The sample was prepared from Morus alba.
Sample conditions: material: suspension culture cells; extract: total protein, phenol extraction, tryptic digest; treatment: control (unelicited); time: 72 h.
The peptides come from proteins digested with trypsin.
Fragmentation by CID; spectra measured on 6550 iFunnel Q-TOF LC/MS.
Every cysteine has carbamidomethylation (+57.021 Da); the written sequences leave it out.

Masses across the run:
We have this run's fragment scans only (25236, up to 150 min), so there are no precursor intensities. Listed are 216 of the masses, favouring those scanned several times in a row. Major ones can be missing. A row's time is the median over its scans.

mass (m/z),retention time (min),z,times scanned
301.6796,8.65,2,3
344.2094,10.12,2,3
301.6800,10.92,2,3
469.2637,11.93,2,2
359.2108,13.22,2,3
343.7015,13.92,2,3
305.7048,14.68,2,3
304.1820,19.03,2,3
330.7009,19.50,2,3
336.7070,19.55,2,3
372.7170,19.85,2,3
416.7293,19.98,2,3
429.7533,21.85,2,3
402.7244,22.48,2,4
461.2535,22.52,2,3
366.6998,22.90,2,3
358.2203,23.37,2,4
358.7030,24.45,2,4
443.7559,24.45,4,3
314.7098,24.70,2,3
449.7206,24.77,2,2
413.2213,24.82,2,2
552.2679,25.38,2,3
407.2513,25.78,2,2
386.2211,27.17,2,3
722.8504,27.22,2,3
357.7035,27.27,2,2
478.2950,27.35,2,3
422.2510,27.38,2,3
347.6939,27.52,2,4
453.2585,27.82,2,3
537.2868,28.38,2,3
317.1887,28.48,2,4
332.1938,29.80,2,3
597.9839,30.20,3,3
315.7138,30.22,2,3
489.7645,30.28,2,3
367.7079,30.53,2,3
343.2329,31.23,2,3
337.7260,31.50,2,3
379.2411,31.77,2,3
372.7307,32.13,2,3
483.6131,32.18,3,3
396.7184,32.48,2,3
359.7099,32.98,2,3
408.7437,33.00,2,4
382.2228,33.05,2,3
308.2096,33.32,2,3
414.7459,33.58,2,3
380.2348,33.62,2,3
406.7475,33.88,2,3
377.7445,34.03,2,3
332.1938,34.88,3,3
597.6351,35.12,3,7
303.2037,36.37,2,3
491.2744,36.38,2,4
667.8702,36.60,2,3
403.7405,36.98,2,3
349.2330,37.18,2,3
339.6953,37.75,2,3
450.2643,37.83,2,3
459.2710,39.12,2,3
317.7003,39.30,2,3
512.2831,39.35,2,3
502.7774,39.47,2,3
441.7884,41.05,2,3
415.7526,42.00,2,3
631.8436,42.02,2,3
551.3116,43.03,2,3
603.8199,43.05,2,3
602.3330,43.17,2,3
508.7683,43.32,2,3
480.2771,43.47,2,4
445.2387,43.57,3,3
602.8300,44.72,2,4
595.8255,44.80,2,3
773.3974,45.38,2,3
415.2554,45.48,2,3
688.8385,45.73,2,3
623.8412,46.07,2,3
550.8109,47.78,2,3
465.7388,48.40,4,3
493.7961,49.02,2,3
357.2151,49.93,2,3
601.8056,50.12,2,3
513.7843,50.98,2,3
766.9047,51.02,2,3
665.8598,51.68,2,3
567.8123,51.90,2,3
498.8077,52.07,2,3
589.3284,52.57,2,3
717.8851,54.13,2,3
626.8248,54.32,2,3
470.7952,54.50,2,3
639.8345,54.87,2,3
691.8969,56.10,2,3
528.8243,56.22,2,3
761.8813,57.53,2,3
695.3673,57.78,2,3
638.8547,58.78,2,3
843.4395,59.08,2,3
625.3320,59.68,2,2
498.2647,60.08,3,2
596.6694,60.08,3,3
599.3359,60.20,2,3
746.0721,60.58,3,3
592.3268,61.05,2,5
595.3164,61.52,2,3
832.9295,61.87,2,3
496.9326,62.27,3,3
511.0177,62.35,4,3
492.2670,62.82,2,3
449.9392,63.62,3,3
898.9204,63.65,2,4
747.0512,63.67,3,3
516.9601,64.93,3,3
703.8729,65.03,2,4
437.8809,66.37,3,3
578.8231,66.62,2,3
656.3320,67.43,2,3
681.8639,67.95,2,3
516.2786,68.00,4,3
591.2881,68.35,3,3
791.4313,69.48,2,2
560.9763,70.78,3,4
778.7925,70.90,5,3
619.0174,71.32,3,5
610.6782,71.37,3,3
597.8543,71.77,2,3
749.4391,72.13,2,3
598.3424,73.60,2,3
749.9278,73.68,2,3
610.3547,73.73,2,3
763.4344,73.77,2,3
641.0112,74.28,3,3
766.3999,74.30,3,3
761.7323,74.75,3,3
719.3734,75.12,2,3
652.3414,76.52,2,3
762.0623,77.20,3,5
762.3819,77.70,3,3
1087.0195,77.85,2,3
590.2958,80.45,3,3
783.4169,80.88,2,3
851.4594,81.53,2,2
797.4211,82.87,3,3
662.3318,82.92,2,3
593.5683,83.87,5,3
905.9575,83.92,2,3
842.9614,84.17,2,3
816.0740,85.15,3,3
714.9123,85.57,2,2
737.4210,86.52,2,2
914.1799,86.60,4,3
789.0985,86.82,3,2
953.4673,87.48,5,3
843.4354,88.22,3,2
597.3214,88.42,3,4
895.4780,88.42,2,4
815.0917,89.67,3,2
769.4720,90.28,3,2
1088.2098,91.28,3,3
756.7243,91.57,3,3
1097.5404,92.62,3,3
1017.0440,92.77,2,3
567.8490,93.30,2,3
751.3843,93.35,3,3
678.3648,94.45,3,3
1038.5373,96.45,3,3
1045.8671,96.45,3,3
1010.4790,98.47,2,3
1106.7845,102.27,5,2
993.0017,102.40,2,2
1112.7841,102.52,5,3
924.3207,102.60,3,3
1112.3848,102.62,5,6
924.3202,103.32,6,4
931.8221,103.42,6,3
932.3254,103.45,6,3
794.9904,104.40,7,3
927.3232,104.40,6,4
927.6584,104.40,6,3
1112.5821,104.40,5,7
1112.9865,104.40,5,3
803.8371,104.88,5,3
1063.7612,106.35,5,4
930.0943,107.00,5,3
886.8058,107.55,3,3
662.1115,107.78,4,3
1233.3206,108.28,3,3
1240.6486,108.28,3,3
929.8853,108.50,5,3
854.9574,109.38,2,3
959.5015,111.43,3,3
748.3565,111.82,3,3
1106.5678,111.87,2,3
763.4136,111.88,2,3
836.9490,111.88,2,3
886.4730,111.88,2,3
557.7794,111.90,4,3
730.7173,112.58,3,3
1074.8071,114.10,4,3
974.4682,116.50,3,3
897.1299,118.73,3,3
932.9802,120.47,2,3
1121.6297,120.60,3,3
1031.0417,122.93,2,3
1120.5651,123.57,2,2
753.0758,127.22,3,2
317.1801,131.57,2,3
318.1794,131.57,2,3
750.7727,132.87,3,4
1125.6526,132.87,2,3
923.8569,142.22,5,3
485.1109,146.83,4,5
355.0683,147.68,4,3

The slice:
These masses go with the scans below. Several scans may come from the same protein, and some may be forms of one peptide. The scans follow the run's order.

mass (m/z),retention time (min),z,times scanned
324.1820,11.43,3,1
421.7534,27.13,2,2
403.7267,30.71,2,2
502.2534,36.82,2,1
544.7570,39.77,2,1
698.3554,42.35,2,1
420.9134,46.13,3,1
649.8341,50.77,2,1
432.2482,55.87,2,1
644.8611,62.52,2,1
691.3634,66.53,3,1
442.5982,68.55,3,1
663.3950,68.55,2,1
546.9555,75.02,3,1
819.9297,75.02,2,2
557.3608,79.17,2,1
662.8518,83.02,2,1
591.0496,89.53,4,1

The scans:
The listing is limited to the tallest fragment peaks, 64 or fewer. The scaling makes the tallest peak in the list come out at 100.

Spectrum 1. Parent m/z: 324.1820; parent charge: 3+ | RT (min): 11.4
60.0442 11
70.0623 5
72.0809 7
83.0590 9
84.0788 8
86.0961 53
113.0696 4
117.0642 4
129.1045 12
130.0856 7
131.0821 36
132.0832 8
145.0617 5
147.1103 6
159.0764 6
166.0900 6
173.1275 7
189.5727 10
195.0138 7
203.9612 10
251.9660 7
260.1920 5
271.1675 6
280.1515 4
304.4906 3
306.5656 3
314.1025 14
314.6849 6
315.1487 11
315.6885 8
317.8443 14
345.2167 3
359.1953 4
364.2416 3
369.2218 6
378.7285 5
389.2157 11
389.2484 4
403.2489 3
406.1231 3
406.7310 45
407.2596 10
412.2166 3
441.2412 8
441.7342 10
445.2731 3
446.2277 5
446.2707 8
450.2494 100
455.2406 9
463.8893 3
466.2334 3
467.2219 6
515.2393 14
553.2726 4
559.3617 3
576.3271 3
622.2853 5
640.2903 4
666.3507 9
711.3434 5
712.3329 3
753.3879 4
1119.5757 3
Best hit: ASGSHGTLLK
Match confidence: 0.90
Source protein: Dihydrolipoamide acetyltransferase component of pyruvate dehydrogenase complex (L484_016821, W9SF29, Morus notabilis)
Marked peaks: 147.1103 [y1+] | 260.1920 [y2+] | 406.7310 [y8++] | 450.2494 [y9++] | 159.0764 [b2+] | 711.3434 [b8+] | 130.0856 [y1-NH3+] | 369.2218 [y7-H2O++] | 441.2412 [y9-H2O++] | 441.7342 [y9-NH3++] | 131.0821 [a2+] | 117.0642 [int(SG-CO)] | 145.0617 [int(SG)] | 60.0442 [immonium S] | 84.0788 [immonium K-NH3] | 86.0961 [immonium L/I]

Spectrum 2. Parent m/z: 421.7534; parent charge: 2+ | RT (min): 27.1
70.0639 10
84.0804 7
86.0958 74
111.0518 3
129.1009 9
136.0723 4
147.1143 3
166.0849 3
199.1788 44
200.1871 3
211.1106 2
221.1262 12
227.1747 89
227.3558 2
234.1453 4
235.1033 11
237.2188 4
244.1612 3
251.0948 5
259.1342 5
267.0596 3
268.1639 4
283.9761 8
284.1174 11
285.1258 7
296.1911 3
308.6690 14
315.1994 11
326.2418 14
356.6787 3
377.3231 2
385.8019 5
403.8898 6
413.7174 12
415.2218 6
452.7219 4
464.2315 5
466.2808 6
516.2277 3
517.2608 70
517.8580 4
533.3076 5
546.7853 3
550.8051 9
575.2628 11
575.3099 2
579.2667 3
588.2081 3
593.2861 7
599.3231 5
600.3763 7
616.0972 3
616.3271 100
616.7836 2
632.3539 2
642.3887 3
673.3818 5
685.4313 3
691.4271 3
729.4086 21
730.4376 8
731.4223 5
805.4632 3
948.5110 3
Best hit: ILVPEGSK
Match confidence: 0.55
Source protein: Dihydrolipoamide acetyltransferase component of pyruvate dehydrogenase complex (L484_016821, W9SF29, Morus notabilis), if the peptide is right
Marked peaks: 147.1143 [y1+] | 234.1453 [y2+] | 517.2608 [y5+] | 259.1342 [y5++] | 616.3271 [y6+] | 308.6690 [y6++] | 729.4086 [y7+] | 227.1747 [b2+] | 326.2418 [b3+] | 129.1009 [y1-H2O+] | 199.1788 [a2+] | 70.0639 [immonium P] | 84.0804 [immonium K-NH3] | 86.0958 [immonium L/I]

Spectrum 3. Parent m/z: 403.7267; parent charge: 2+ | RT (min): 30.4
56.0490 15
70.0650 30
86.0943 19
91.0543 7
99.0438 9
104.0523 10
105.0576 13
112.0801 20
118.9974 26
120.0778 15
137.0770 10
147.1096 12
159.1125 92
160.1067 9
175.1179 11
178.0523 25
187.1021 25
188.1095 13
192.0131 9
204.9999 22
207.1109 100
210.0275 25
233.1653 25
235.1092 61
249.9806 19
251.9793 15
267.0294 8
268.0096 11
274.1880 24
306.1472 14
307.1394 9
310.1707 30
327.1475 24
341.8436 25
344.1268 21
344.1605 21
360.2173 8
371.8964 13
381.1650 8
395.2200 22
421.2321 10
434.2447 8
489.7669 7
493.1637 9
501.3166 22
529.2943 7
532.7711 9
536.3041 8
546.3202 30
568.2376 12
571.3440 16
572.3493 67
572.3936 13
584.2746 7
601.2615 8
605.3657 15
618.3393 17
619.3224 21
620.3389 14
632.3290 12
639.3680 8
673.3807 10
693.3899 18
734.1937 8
Best hit: SFAQVVR
Match confidence: 0.90
Source protein: YTH domain-containing family protein (L484_010443, W9QXI1, Morus notabilis)
Marked peaks: 175.1179 [y1+] | 274.1880 [y2+] | 501.3166 [y4+] | 572.3493 [y5+] | 360.2173 [y6++] | 235.1092 [b2+] | 306.1472 [b3+] | 632.3290 [b6+] | 207.1109 [a2+] | 395.2200 [p-NH3++] | 120.0778 [immonium F]

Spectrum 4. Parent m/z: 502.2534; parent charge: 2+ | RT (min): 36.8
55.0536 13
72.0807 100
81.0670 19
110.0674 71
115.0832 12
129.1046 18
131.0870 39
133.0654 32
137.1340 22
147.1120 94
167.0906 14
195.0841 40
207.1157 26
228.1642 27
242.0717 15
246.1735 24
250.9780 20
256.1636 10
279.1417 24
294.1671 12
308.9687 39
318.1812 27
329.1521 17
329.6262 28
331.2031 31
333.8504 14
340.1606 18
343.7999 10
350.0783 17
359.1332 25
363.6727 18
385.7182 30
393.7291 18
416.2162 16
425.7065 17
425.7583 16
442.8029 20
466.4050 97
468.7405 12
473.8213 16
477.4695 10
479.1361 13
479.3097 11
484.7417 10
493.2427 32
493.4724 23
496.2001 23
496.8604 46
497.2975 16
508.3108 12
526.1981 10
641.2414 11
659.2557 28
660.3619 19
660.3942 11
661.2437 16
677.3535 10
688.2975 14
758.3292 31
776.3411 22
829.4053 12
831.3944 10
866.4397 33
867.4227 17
Best hit: HGWDYVVK
Match confidence: 0.99
Source protein: NADH dehydrogenase [ubiquinone] iron-sulfur protein 4, mitochondrial (L484_009380, W9RS61, Morus notabilis)
Marked peaks: 147.1120 [y1+] | 508.3108 [y4+] | 866.4397 [y7+] | 195.0841 [b2+] | 496.2001 [b4+] | 659.2557 [b5+] | 758.3292 [b6+] | 641.2414 [b5-H2O+] | 167.0906 [a2+] | 493.2427 [p-H2O++] | 359.1332 [int(GWD)] | 72.0807 [immonium V]

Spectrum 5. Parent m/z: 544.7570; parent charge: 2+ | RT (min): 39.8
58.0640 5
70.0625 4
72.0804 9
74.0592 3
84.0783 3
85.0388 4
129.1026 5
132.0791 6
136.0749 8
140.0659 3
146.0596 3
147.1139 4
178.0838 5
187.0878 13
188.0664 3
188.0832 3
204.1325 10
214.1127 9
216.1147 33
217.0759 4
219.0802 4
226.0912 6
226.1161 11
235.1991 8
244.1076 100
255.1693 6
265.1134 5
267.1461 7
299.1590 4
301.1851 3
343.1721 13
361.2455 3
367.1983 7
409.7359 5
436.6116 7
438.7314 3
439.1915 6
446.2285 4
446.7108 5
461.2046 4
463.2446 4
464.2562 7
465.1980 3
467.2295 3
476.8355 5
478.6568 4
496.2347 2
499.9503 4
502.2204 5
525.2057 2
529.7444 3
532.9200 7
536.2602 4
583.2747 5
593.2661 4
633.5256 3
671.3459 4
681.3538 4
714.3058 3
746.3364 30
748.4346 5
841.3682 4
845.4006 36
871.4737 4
Best hit: GWVYSEYGK
Match confidence: 0.99
Source protein: Quinone oxidoreductase-like protein (L484_020498, W9SPT9, Morus notabilis)
Marked peaks: 147.1139 [y1+] | 204.1325 [y2+] | 367.1983 [y3+] | 496.2347 [y4+] | 583.2747 [y5+] | 746.3364 [y6+] | 845.4006 [y7+] | 244.1076 [b2+] | 343.1721 [b3+] | 593.2661 [b5+] | 129.1026 [y1-H2O+] | 216.1147 [a2+] | 72.0804 [immonium V] | 136.0749 [immonium Y]

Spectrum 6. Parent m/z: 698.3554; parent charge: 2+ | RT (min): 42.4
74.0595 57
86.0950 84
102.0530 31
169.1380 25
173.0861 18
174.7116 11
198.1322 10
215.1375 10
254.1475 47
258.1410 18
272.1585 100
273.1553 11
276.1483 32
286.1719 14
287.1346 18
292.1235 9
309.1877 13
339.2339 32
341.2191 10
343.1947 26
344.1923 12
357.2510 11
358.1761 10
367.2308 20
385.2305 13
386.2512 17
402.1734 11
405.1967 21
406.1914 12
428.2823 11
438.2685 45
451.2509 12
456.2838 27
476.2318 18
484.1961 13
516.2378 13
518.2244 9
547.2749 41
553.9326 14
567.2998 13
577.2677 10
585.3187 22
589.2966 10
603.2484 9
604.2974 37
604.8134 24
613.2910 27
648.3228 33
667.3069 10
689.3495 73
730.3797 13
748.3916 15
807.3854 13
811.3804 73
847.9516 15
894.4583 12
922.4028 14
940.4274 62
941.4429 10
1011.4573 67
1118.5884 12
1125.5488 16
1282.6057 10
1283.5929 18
Best hit: IGTLAEYTAAEEK
Match confidence: 0.99
Source protein: Quinone oxidoreductase-like protein (L484_020498, W9SPT9, Morus notabilis)
Marked peaks: 405.1967 [y3+] | 476.2318 [y4+] | 547.2749 [y5+] | 648.3228 [y6+] | 811.3804 [y7+] | 406.1914 [y7++] | 940.4274 [y8+] | 1011.4573 [y9+] | 613.2910 [y11++] | 1282.6057 [y12+] | 272.1585 [b3+] | 456.2838 [b5+] | 585.3187 [b6+] | 748.3916 [b7+] | 258.1410 [y2-H2O+] | 922.4028 [y8-H2O+] | 604.2974 [y11-H2O++] | 254.1475 [b3-H2O+] | 367.2308 [b4-H2O+] | 438.2685 [b5-H2O+] | 730.3797 [b7-H2O+] | 428.2823 [a5+] | 689.3495 [p-H2O++] | 215.1375 [int(TL)] | 343.1947 [int(GTLA)] | 74.0595 [immonium T] | 86.0950 [immonium L/I] | 102.0530 [immonium E]

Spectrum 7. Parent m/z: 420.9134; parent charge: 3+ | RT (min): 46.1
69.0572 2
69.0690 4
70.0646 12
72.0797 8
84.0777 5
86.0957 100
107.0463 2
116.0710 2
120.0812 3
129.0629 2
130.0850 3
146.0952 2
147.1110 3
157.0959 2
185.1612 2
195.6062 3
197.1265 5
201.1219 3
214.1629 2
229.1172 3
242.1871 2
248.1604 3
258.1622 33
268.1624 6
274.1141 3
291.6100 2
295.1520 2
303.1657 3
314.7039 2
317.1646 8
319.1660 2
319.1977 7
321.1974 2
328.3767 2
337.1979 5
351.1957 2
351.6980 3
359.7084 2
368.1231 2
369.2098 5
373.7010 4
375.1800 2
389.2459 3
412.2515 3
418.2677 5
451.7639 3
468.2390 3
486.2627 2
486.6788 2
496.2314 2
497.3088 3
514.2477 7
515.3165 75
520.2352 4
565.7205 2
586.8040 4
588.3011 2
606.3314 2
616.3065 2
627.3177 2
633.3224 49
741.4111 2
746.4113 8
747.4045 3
Best hit: FKDEIIPVATK
Match confidence: 0.99
Source protein: acetyl-CoA C-acyltransferase (L484_017921, W9RJR4, Morus notabilis)
Marked peaks: 147.1110 [y1+] | 248.1604 [y2+] | 319.1977 [y3+] | 418.2677 [y4+] | 515.3165 [y5+] | 258.1622 [y5++] | 314.7039 [y6++] | 520.2352 [b4+] | 633.3224 [b5+] | 317.1646 [b5++] | 746.4113 [b6+] | 373.7010 [b6++] | 130.0850 [y1-NH3+] | 116.0710 [y2-NH3++] | 201.1219 [y4-NH3++] | 497.3088 [y5-H2O+] | 616.3065 [b5-NH3+] | 197.1265 [int(PV)] | 268.1624 [int(PVA)] | 369.2098 [int(PVAT)] | 70.0646 [immonium P] | 72.0797 [immonium V] | 86.0957 [immonium L/I] | 120.0812 [immonium F]

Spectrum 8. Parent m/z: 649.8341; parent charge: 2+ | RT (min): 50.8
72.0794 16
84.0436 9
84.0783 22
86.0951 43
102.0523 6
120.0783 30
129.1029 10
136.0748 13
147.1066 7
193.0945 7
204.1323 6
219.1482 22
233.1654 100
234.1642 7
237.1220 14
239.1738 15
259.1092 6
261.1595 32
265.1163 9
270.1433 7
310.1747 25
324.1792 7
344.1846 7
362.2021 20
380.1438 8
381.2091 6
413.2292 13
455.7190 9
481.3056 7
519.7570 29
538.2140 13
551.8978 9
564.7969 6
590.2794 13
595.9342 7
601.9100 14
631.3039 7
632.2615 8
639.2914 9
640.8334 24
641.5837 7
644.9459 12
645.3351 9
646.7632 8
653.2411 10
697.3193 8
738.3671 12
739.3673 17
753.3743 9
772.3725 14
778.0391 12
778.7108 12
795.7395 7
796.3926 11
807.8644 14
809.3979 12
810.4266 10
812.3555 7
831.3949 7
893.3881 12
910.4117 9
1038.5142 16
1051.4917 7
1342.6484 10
Best hit: FLTQAVEEAYK
Match confidence: 0.99
Source protein: Guanine deaminase (L484_006179, W9QVD4, Morus notabilis)
Marked peaks: 310.1747 [y2+] | 381.2091 [y3+] | 639.2914 [y5+] | 738.3671 [y6+] | 809.3979 [y7+] | 1038.5142 [y9+] | 519.7570 [y9++] | 261.1595 [b2+] | 362.2021 [b3+] | 129.1029 [y1-H2O+] | 772.3725 [b7-NH3+] | 233.1654 [a2+] | 640.8334 [p-H2O++] | 72.0794 [immonium V] | 84.0436 [immonium E-H2O] | 86.0951 [immonium L/I] | 120.0783 [immonium F] | 136.0748 [immonium Y]

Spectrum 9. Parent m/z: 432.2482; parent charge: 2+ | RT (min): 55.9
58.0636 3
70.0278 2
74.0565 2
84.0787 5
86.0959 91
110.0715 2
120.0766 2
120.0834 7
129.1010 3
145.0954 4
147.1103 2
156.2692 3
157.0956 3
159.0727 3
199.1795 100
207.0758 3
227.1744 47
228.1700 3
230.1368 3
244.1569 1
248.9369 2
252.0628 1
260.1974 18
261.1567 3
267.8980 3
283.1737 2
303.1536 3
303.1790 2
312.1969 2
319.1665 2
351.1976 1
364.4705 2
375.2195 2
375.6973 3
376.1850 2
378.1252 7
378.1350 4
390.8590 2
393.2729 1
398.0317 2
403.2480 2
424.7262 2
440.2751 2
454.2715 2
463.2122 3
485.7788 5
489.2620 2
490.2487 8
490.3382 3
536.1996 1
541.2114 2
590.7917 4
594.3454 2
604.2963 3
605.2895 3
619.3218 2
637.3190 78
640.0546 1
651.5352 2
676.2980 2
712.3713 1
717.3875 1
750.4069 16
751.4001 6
Best hit: LIFDDIK
Match confidence: 0.99
Source protein: Late embryogenesis abundant protein Lea14-A (L484_020339, W9RF40, Morus notabilis)
Marked peaks: 147.1103 [y1+] | 260.1974 [y2+] | 375.2195 [y3+] | 490.2487 [y4+] | 637.3190 [y5+] | 319.1665 [y5++] | 750.4069 [y6+] | 227.1744 [b2+] | 489.2620 [b4+] | 604.2963 [b5+] | 717.3875 [b6+] | 129.1010 [y1-H2O+] | 199.1795 [a2+] | 261.1567 [int(IF)] | 376.1850 [int(IFD)] | 86.0959 [immonium L/I] | 120.0834 [immonium F]

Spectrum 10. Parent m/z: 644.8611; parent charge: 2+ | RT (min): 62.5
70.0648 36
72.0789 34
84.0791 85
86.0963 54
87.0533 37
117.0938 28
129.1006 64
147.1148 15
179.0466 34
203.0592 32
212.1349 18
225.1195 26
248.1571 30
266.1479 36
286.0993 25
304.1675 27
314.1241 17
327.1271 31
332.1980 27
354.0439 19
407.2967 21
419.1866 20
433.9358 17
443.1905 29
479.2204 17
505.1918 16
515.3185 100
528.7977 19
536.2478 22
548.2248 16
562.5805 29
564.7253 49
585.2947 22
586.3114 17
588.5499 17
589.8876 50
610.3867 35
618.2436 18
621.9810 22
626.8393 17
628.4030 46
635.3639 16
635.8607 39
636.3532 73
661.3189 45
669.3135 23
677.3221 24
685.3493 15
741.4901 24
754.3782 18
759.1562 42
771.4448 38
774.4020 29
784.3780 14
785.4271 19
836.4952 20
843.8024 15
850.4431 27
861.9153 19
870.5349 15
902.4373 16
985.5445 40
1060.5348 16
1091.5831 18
Compared with scan 7, the neutral mass is about 27.99 Da heavier. Shared peaks include that scan's y1+, y2+ and y5+. Shifted by that mass: that scan's b4+ to 548.2248, b5+ to 661.3189, b6+ to 774.4020.
Best hit: [+27.9949]-FKDEIIPVATK
Match confidence: 0.80
Source protein: acetyl-CoA C-acyltransferase (L484_017921, W9RJR4, Morus notabilis), if the peptide is right
Marked peaks: 147.1148 [y1+] | 248.1571 [y2+] | 515.3185 [y5+] | 628.4030 [y6+] | 741.4901 [y7+] | 870.5349 [y8+] | 985.5445 [y9+] | 304.1675 [b2+] | 419.1866 [b3+] | 548.2248 [b4+] | 661.3189 [b5+] | 774.4020 [b6+] | 129.1006 [y1-H2O+] | 610.3867 [y6-H2O+] | 635.8607 [p-H2O++] | 636.3532 [p-NH3++] | 70.0648 [immonium P] | 72.0789 [immonium V] | 86.0963 [immonium L/I]

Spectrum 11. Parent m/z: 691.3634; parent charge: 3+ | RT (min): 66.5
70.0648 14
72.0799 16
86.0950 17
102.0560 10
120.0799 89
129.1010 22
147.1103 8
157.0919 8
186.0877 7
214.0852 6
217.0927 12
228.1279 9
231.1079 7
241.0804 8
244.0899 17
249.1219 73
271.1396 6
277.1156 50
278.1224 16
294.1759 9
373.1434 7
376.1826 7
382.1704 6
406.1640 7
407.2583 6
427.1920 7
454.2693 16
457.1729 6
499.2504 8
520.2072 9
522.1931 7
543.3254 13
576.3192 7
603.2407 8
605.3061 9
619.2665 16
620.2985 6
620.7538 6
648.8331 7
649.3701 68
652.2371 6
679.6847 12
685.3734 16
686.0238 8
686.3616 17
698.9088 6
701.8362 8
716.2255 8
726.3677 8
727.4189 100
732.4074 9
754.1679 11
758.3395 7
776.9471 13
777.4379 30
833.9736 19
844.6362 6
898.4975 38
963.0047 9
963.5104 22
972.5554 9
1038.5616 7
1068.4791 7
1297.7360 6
Best hit: FEENVGVPDLKEDQVLIK
Match confidence: 0.90
Source protein: Quinone oxidoreductase-like protein (L484_020498, W9SPT9, Morus notabilis)
Marked peaks: 147.1103 [y1+] | 972.5554 [y8+] | 543.3254 [y9++] | 1297.7360 [y11+] | 649.3701 [y11++] | 698.9088 [y12++] | 727.4189 [y13++] | 776.9471 [y14++] | 833.9736 [y15++] | 898.4975 [y16++] | 963.0047 [y17++] | 277.1156 [b2+] | 406.1640 [b3+] | 520.2072 [b4+] | 619.2665 [b5+] | 963.5104 [b17++] | 129.1010 [y1-H2O+] | 758.3395 [b7-NH3+] | 249.1219 [a2+] | 685.3734 [p-H2O+++] | 271.1396 [int(NVG)] | 70.0648 [immonium P] | 72.0799 [immonium V] | 86.0950 [immonium L/I] | 102.0560 [immonium E] | 120.0799 [immonium F]

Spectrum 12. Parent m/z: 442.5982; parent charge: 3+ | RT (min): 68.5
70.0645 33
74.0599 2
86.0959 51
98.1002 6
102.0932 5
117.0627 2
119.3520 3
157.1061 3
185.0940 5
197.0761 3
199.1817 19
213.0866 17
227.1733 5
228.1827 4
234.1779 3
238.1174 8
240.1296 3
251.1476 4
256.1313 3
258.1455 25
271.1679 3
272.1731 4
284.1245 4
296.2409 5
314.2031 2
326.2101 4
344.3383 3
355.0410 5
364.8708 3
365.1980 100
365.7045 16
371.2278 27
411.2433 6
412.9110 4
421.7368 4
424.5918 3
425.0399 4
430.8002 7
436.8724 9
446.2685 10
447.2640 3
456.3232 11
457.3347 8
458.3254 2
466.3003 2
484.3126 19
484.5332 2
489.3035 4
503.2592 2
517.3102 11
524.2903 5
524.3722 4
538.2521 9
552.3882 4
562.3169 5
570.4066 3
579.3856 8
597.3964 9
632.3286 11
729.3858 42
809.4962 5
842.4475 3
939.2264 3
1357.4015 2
Best hit: LISGLIPDAGTIR
Match confidence: 0.99
Source protein: Late embryogenesis abundant protein Lea14-A (L484_020339, W9RF40, Morus notabilis)
Marked peaks: 446.2685 [y4+] | 517.3102 [y5+] | 632.3286 [y6+] | 729.3858 [y7+] | 365.1980 [y7++] | 421.7368 [y8++] | 227.1733 [b2+] | 314.2031 [b3+] | 371.2278 [b4+] | 484.3126 [b5+] | 597.3964 [b6+] | 157.1061 [y1-H2O+] | 466.3003 [b5-H2O+] | 579.3856 [b6-H2O+] | 199.1817 [a2+] | 213.0866 [int(PD)] | 258.1455 [int(ISG)] | 284.1245 [int(PDA)] | 70.0645 [immonium P] | 74.0599 [immonium T] | 86.0959 [immonium L/I]

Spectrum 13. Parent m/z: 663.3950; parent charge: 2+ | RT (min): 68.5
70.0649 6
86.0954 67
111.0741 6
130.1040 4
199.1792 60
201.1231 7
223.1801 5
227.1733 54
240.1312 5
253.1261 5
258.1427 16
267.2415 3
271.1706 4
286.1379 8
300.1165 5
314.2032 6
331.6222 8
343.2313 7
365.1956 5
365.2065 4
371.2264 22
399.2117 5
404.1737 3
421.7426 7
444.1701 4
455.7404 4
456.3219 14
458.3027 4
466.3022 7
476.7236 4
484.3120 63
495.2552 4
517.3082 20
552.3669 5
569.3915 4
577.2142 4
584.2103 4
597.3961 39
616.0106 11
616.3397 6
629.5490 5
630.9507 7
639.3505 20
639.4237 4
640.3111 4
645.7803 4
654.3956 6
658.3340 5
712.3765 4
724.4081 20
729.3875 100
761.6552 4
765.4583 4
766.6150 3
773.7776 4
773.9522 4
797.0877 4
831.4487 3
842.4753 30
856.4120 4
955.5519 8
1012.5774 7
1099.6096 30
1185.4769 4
Same neutral mass as scan 12, in a different charge state and at about the same time. The peaks in common include that scan's b3+, b4+, b5+, b6+, y5+, y7+, y7++ and y8++.
Best hit: LISGLIPDAGTIR
Match confidence: 0.99
Source protein: Late embryogenesis abundant protein Lea14-A (L484_020339, W9RF40, Morus notabilis)
Marked peaks: 517.3082 [y5+] | 729.3875 [y7+] | 365.1956 [y7++] | 842.4753 [y8+] | 421.7426 [y8++] | 955.5519 [y9+] | 1012.5774 [y10+] | 1099.6096 [y11+] | 227.1733 [b2+] | 314.2032 [b3+] | 371.2264 [b4+] | 484.3120 [b5+] | 597.3961 [b6+] | 712.3765 [y7-NH3+] | 466.3022 [b5-H2O+] | 199.1792 [a2+] | 343.2313 [a4+] | 654.3956 [p-H2O++] | 201.1231 [int(IS)] | 258.1427 [int(ISG)] | 70.0649 [immonium P] | 86.0954 [immonium L/I]

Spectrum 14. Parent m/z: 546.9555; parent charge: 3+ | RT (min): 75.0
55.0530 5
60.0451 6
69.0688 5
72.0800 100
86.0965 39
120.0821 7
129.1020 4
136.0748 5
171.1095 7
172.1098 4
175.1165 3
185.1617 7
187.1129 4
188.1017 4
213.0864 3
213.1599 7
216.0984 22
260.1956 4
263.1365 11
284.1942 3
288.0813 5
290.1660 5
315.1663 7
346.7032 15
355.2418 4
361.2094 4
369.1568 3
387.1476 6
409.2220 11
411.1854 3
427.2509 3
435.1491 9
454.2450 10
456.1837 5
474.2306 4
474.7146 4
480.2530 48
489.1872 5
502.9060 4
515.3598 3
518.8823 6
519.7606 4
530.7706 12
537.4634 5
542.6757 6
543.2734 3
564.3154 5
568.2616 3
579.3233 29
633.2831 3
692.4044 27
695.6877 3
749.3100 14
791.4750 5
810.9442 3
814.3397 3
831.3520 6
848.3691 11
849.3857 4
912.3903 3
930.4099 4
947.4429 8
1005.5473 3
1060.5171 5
Best hit: TNVFGDDVVIVAAYR
Match confidence: 0.99
Source protein: acetyl-CoA C-acyltransferase (L484_017921, W9RJR4, Morus notabilis)
Marked peaks: 175.1165 [y1+] | 409.2220 [y3+] | 480.2530 [y4+] | 579.3233 [y5+] | 290.1660 [y5++] | 692.4044 [y6+] | 346.7032 [y6++] | 791.4750 [y7+] | 216.0984 [b2+] | 315.1663 [b3+] | 749.3100 [b7+] | 848.3691 [b8+] | 947.4429 [b9+] | 1060.5171 [b10+] | 831.3520 [b8-NH3+] | 930.4099 [b9-NH3+] | 188.1017 [a2+] | 213.1599 [int(VI)] | 284.1942 [int(IVA)] | 288.0813 [int(GDD)] | 387.1476 [int(GDDV)] | 427.2509 [int(DVVI)] | 435.1491 [int(FGDD)] | 72.0800 [immonium V] | 86.0965 [immonium L/I] | 120.0821 [immonium F] | 136.0748 [immonium Y]

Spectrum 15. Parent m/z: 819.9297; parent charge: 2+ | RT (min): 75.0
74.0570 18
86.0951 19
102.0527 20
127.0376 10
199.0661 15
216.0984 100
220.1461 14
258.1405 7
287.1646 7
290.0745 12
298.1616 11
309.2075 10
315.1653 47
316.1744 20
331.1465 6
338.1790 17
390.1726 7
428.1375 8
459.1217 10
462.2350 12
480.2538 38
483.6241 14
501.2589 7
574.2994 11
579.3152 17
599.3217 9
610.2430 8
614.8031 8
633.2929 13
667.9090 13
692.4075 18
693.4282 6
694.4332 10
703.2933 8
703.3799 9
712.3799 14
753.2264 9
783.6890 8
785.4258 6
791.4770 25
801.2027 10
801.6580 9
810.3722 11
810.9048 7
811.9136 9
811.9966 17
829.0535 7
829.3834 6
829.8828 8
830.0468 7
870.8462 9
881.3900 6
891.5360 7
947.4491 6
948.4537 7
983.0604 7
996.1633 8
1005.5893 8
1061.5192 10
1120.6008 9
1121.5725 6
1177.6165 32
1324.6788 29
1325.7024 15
The same neutral mass as scan 14, in a different charge state and at about the same time. Shared peaks include scan 14's b2+, b3+, b9+, y4+, y5+, y6+ and y7+.
Best hit: TNVFGDDVVIVAAYR
Match confidence: 0.99
Source protein: acetyl-CoA C-acyltransferase (L484_017921, W9RJR4, Morus notabilis)
Marked peaks: 338.1790 [y2+] | 480.2538 [y4+] | 579.3152 [y5+] | 692.4075 [y6+] | 791.4770 [y7+] | 1005.5893 [y9+] | 1120.6008 [y10+] | 1177.6165 [y11+] | 1324.6788 [y12+] | 712.3799 [y13++] | 216.0984 [b2+] | 315.1653 [b3+] | 462.2350 [b4+] | 947.4491 [b9+] | 703.3799 [y13-H2O++] | 86.0951 [immonium L/I] | 948.4537 [b9+ M+1]

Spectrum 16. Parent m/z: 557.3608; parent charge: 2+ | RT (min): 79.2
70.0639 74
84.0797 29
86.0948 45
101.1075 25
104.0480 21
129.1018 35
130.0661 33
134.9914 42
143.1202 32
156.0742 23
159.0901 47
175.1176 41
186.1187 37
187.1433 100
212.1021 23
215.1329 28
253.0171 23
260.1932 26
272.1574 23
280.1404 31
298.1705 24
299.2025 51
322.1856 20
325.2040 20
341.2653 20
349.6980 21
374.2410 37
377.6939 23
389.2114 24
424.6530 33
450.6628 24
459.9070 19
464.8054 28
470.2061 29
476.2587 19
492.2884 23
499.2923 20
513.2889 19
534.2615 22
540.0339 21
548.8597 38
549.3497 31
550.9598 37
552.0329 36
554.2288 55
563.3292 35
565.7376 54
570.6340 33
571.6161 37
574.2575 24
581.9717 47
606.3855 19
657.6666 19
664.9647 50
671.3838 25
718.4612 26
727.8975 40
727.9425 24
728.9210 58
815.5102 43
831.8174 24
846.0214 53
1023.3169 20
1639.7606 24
Best hit: KGLPILGIFR
Match confidence: 0.99
Source protein: acetyl-CoA C-acyltransferase (L484_017921, W9RJR4, Morus notabilis)
Marked peaks: 175.1176 [y1+] | 322.1856 [y2+] | 492.2884 [y4+] | 718.4612 [y6+] | 815.5102 [y7+] | 464.8054 [y8++] | 299.2025 [b3+] | 101.1075 [a1+] | 70.0639 [immonium P] | 84.0797 [immonium K-NH3] | 86.0948 [immonium L/I]

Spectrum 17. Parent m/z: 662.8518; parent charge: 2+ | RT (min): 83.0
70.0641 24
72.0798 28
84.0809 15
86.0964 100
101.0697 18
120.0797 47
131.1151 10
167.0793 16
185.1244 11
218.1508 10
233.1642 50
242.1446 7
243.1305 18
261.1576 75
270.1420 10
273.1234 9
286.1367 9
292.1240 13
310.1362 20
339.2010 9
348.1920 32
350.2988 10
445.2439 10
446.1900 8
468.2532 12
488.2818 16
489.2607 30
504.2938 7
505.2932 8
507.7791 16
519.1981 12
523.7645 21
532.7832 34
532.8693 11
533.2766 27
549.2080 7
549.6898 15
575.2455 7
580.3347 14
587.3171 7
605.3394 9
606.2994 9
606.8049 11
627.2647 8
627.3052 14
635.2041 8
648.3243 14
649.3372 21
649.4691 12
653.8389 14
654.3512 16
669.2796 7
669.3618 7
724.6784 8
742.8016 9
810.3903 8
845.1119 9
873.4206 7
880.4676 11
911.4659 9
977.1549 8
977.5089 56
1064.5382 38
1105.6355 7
Best hit: LFSPFGDIVMAK
Match confidence: 0.98
Source protein: Branchpoint-bridging protein (L484_015498, W9RS15, Morus notabilis)
Marked peaks: 218.1508 [y2+] | 880.4676 [y8+] | 977.5089 [y9+] | 489.2607 [y9++] | 1064.5382 [y10+] | 532.7832 [y10++] | 606.2994 [y11++] | 261.1576 [b2+] | 348.1920 [b3+] | 445.2439 [b4+] | 649.3372 [b6+] | 523.7645 [y10-H2O++] | 233.1642 [a2+] | 653.8389 [p-H2O++] | 654.3512 [p-NH3++] | 70.0641 [immonium P] | 72.0798 [immonium V] | 84.0809 [immonium K-NH3] | 86.0964 [immonium L/I] | 120.0797 [immonium F] | 606.8049 [y11++ M+1]

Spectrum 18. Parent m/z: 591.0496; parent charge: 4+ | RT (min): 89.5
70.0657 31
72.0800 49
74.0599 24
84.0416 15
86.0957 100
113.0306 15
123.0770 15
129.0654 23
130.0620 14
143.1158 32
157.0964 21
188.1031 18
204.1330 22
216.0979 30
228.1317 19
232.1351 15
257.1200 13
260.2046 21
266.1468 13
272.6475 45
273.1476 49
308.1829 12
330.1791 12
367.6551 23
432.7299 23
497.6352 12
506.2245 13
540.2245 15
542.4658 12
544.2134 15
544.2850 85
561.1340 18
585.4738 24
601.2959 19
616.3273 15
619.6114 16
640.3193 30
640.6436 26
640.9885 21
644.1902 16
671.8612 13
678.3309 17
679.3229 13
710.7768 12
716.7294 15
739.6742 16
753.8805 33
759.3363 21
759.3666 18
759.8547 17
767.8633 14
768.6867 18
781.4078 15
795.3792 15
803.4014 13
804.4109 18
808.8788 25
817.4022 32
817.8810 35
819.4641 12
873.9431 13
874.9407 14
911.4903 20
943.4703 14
Best hit: no reliable match

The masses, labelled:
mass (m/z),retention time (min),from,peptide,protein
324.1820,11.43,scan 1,ASGSHGTLLK,Dihydrolipoamide acetyltransferase component of pyruvate dehydrogenase complex (W9SF29)
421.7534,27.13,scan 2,ILVPEGSK (uncertain),"Dihydrolipoamide acetyltransferase component of pyruvate dehydrogenase complex (W9SF29), if the peptide is right"
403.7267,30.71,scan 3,SFAQVVR,YTH domain-containing family protein (W9QXI1)
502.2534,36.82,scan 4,HGWDYVVK,"NADH dehydrogenase [ubiquinone] iron-sulfur protein 4, mitochondrial (W9RS61)"
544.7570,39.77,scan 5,GWVYSEYGK,Quinone oxidoreductase-like protein (W9SPT9)
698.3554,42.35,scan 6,IGTLAEYTAAEEK,Quinone oxidoreductase-like protein (W9SPT9)
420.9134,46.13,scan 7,FKDEIIPVATK,acetyl-CoA C-acyltransferase (W9RJR4)
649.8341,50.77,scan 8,FLTQAVEEAYK,Guanine deaminase (W9QVD4)
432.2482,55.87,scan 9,LIFDDIK,Late embryogenesis abundant protein Lea14-A (W9RF40)
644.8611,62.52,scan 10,[+27.9949]-FKDEIIPVATK (uncertain),"acetyl-CoA C-acyltransferase (W9RJR4), if the peptide is right"
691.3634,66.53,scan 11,FEENVGVPDLKEDQVLIK,Quinone oxidoreductase-like protein (W9SPT9)
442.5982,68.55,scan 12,LISGLIPDAGTIR,Late embryogenesis abundant protein Lea14-A (W9RF40)
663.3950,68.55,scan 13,LISGLIPDAGTIR,Late embryogenesis abundant protein Lea14-A (W9RF40)
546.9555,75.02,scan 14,TNVFGDDVVIVAAYR,acetyl-CoA C-acyltransferase (W9RJR4)
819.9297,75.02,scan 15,TNVFGDDVVIVAAYR,acetyl-CoA C-acyltransferase (W9RJR4)
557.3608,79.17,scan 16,KGLPILGIFR,acetyl-CoA C-acyltransferase (W9RJR4)
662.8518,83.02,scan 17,LFSPFGDIVMAK,Branchpoint-bridging protein (W9RS15)
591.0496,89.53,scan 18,unknown,-

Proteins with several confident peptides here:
- Scans 5, 6 and 11: 3 peptides of Quinone oxidoreductase-like protein (L484_020498, W9SPT9, Morus notabilis). These scans cover residues 10-18, 25-42 and 109-121 of its 318 residues.
- Scans 7, 14, 15 and 16: 3 peptides of acetyl-CoA C-acyltransferase (L484_017921, W9RJR4, Morus notabilis). These scans cover residues 47-61, 236-246 and 314-323 of its 464 residues. Scan 10 may belong here too.
- Scans 9, 12 and 13: 2 peptides of Late embryogenesis abundant protein Lea14-A (L484_020339, W9RF40, Morus notabilis). These scans cover residues 108-120 and 133-139 of its 367 residues.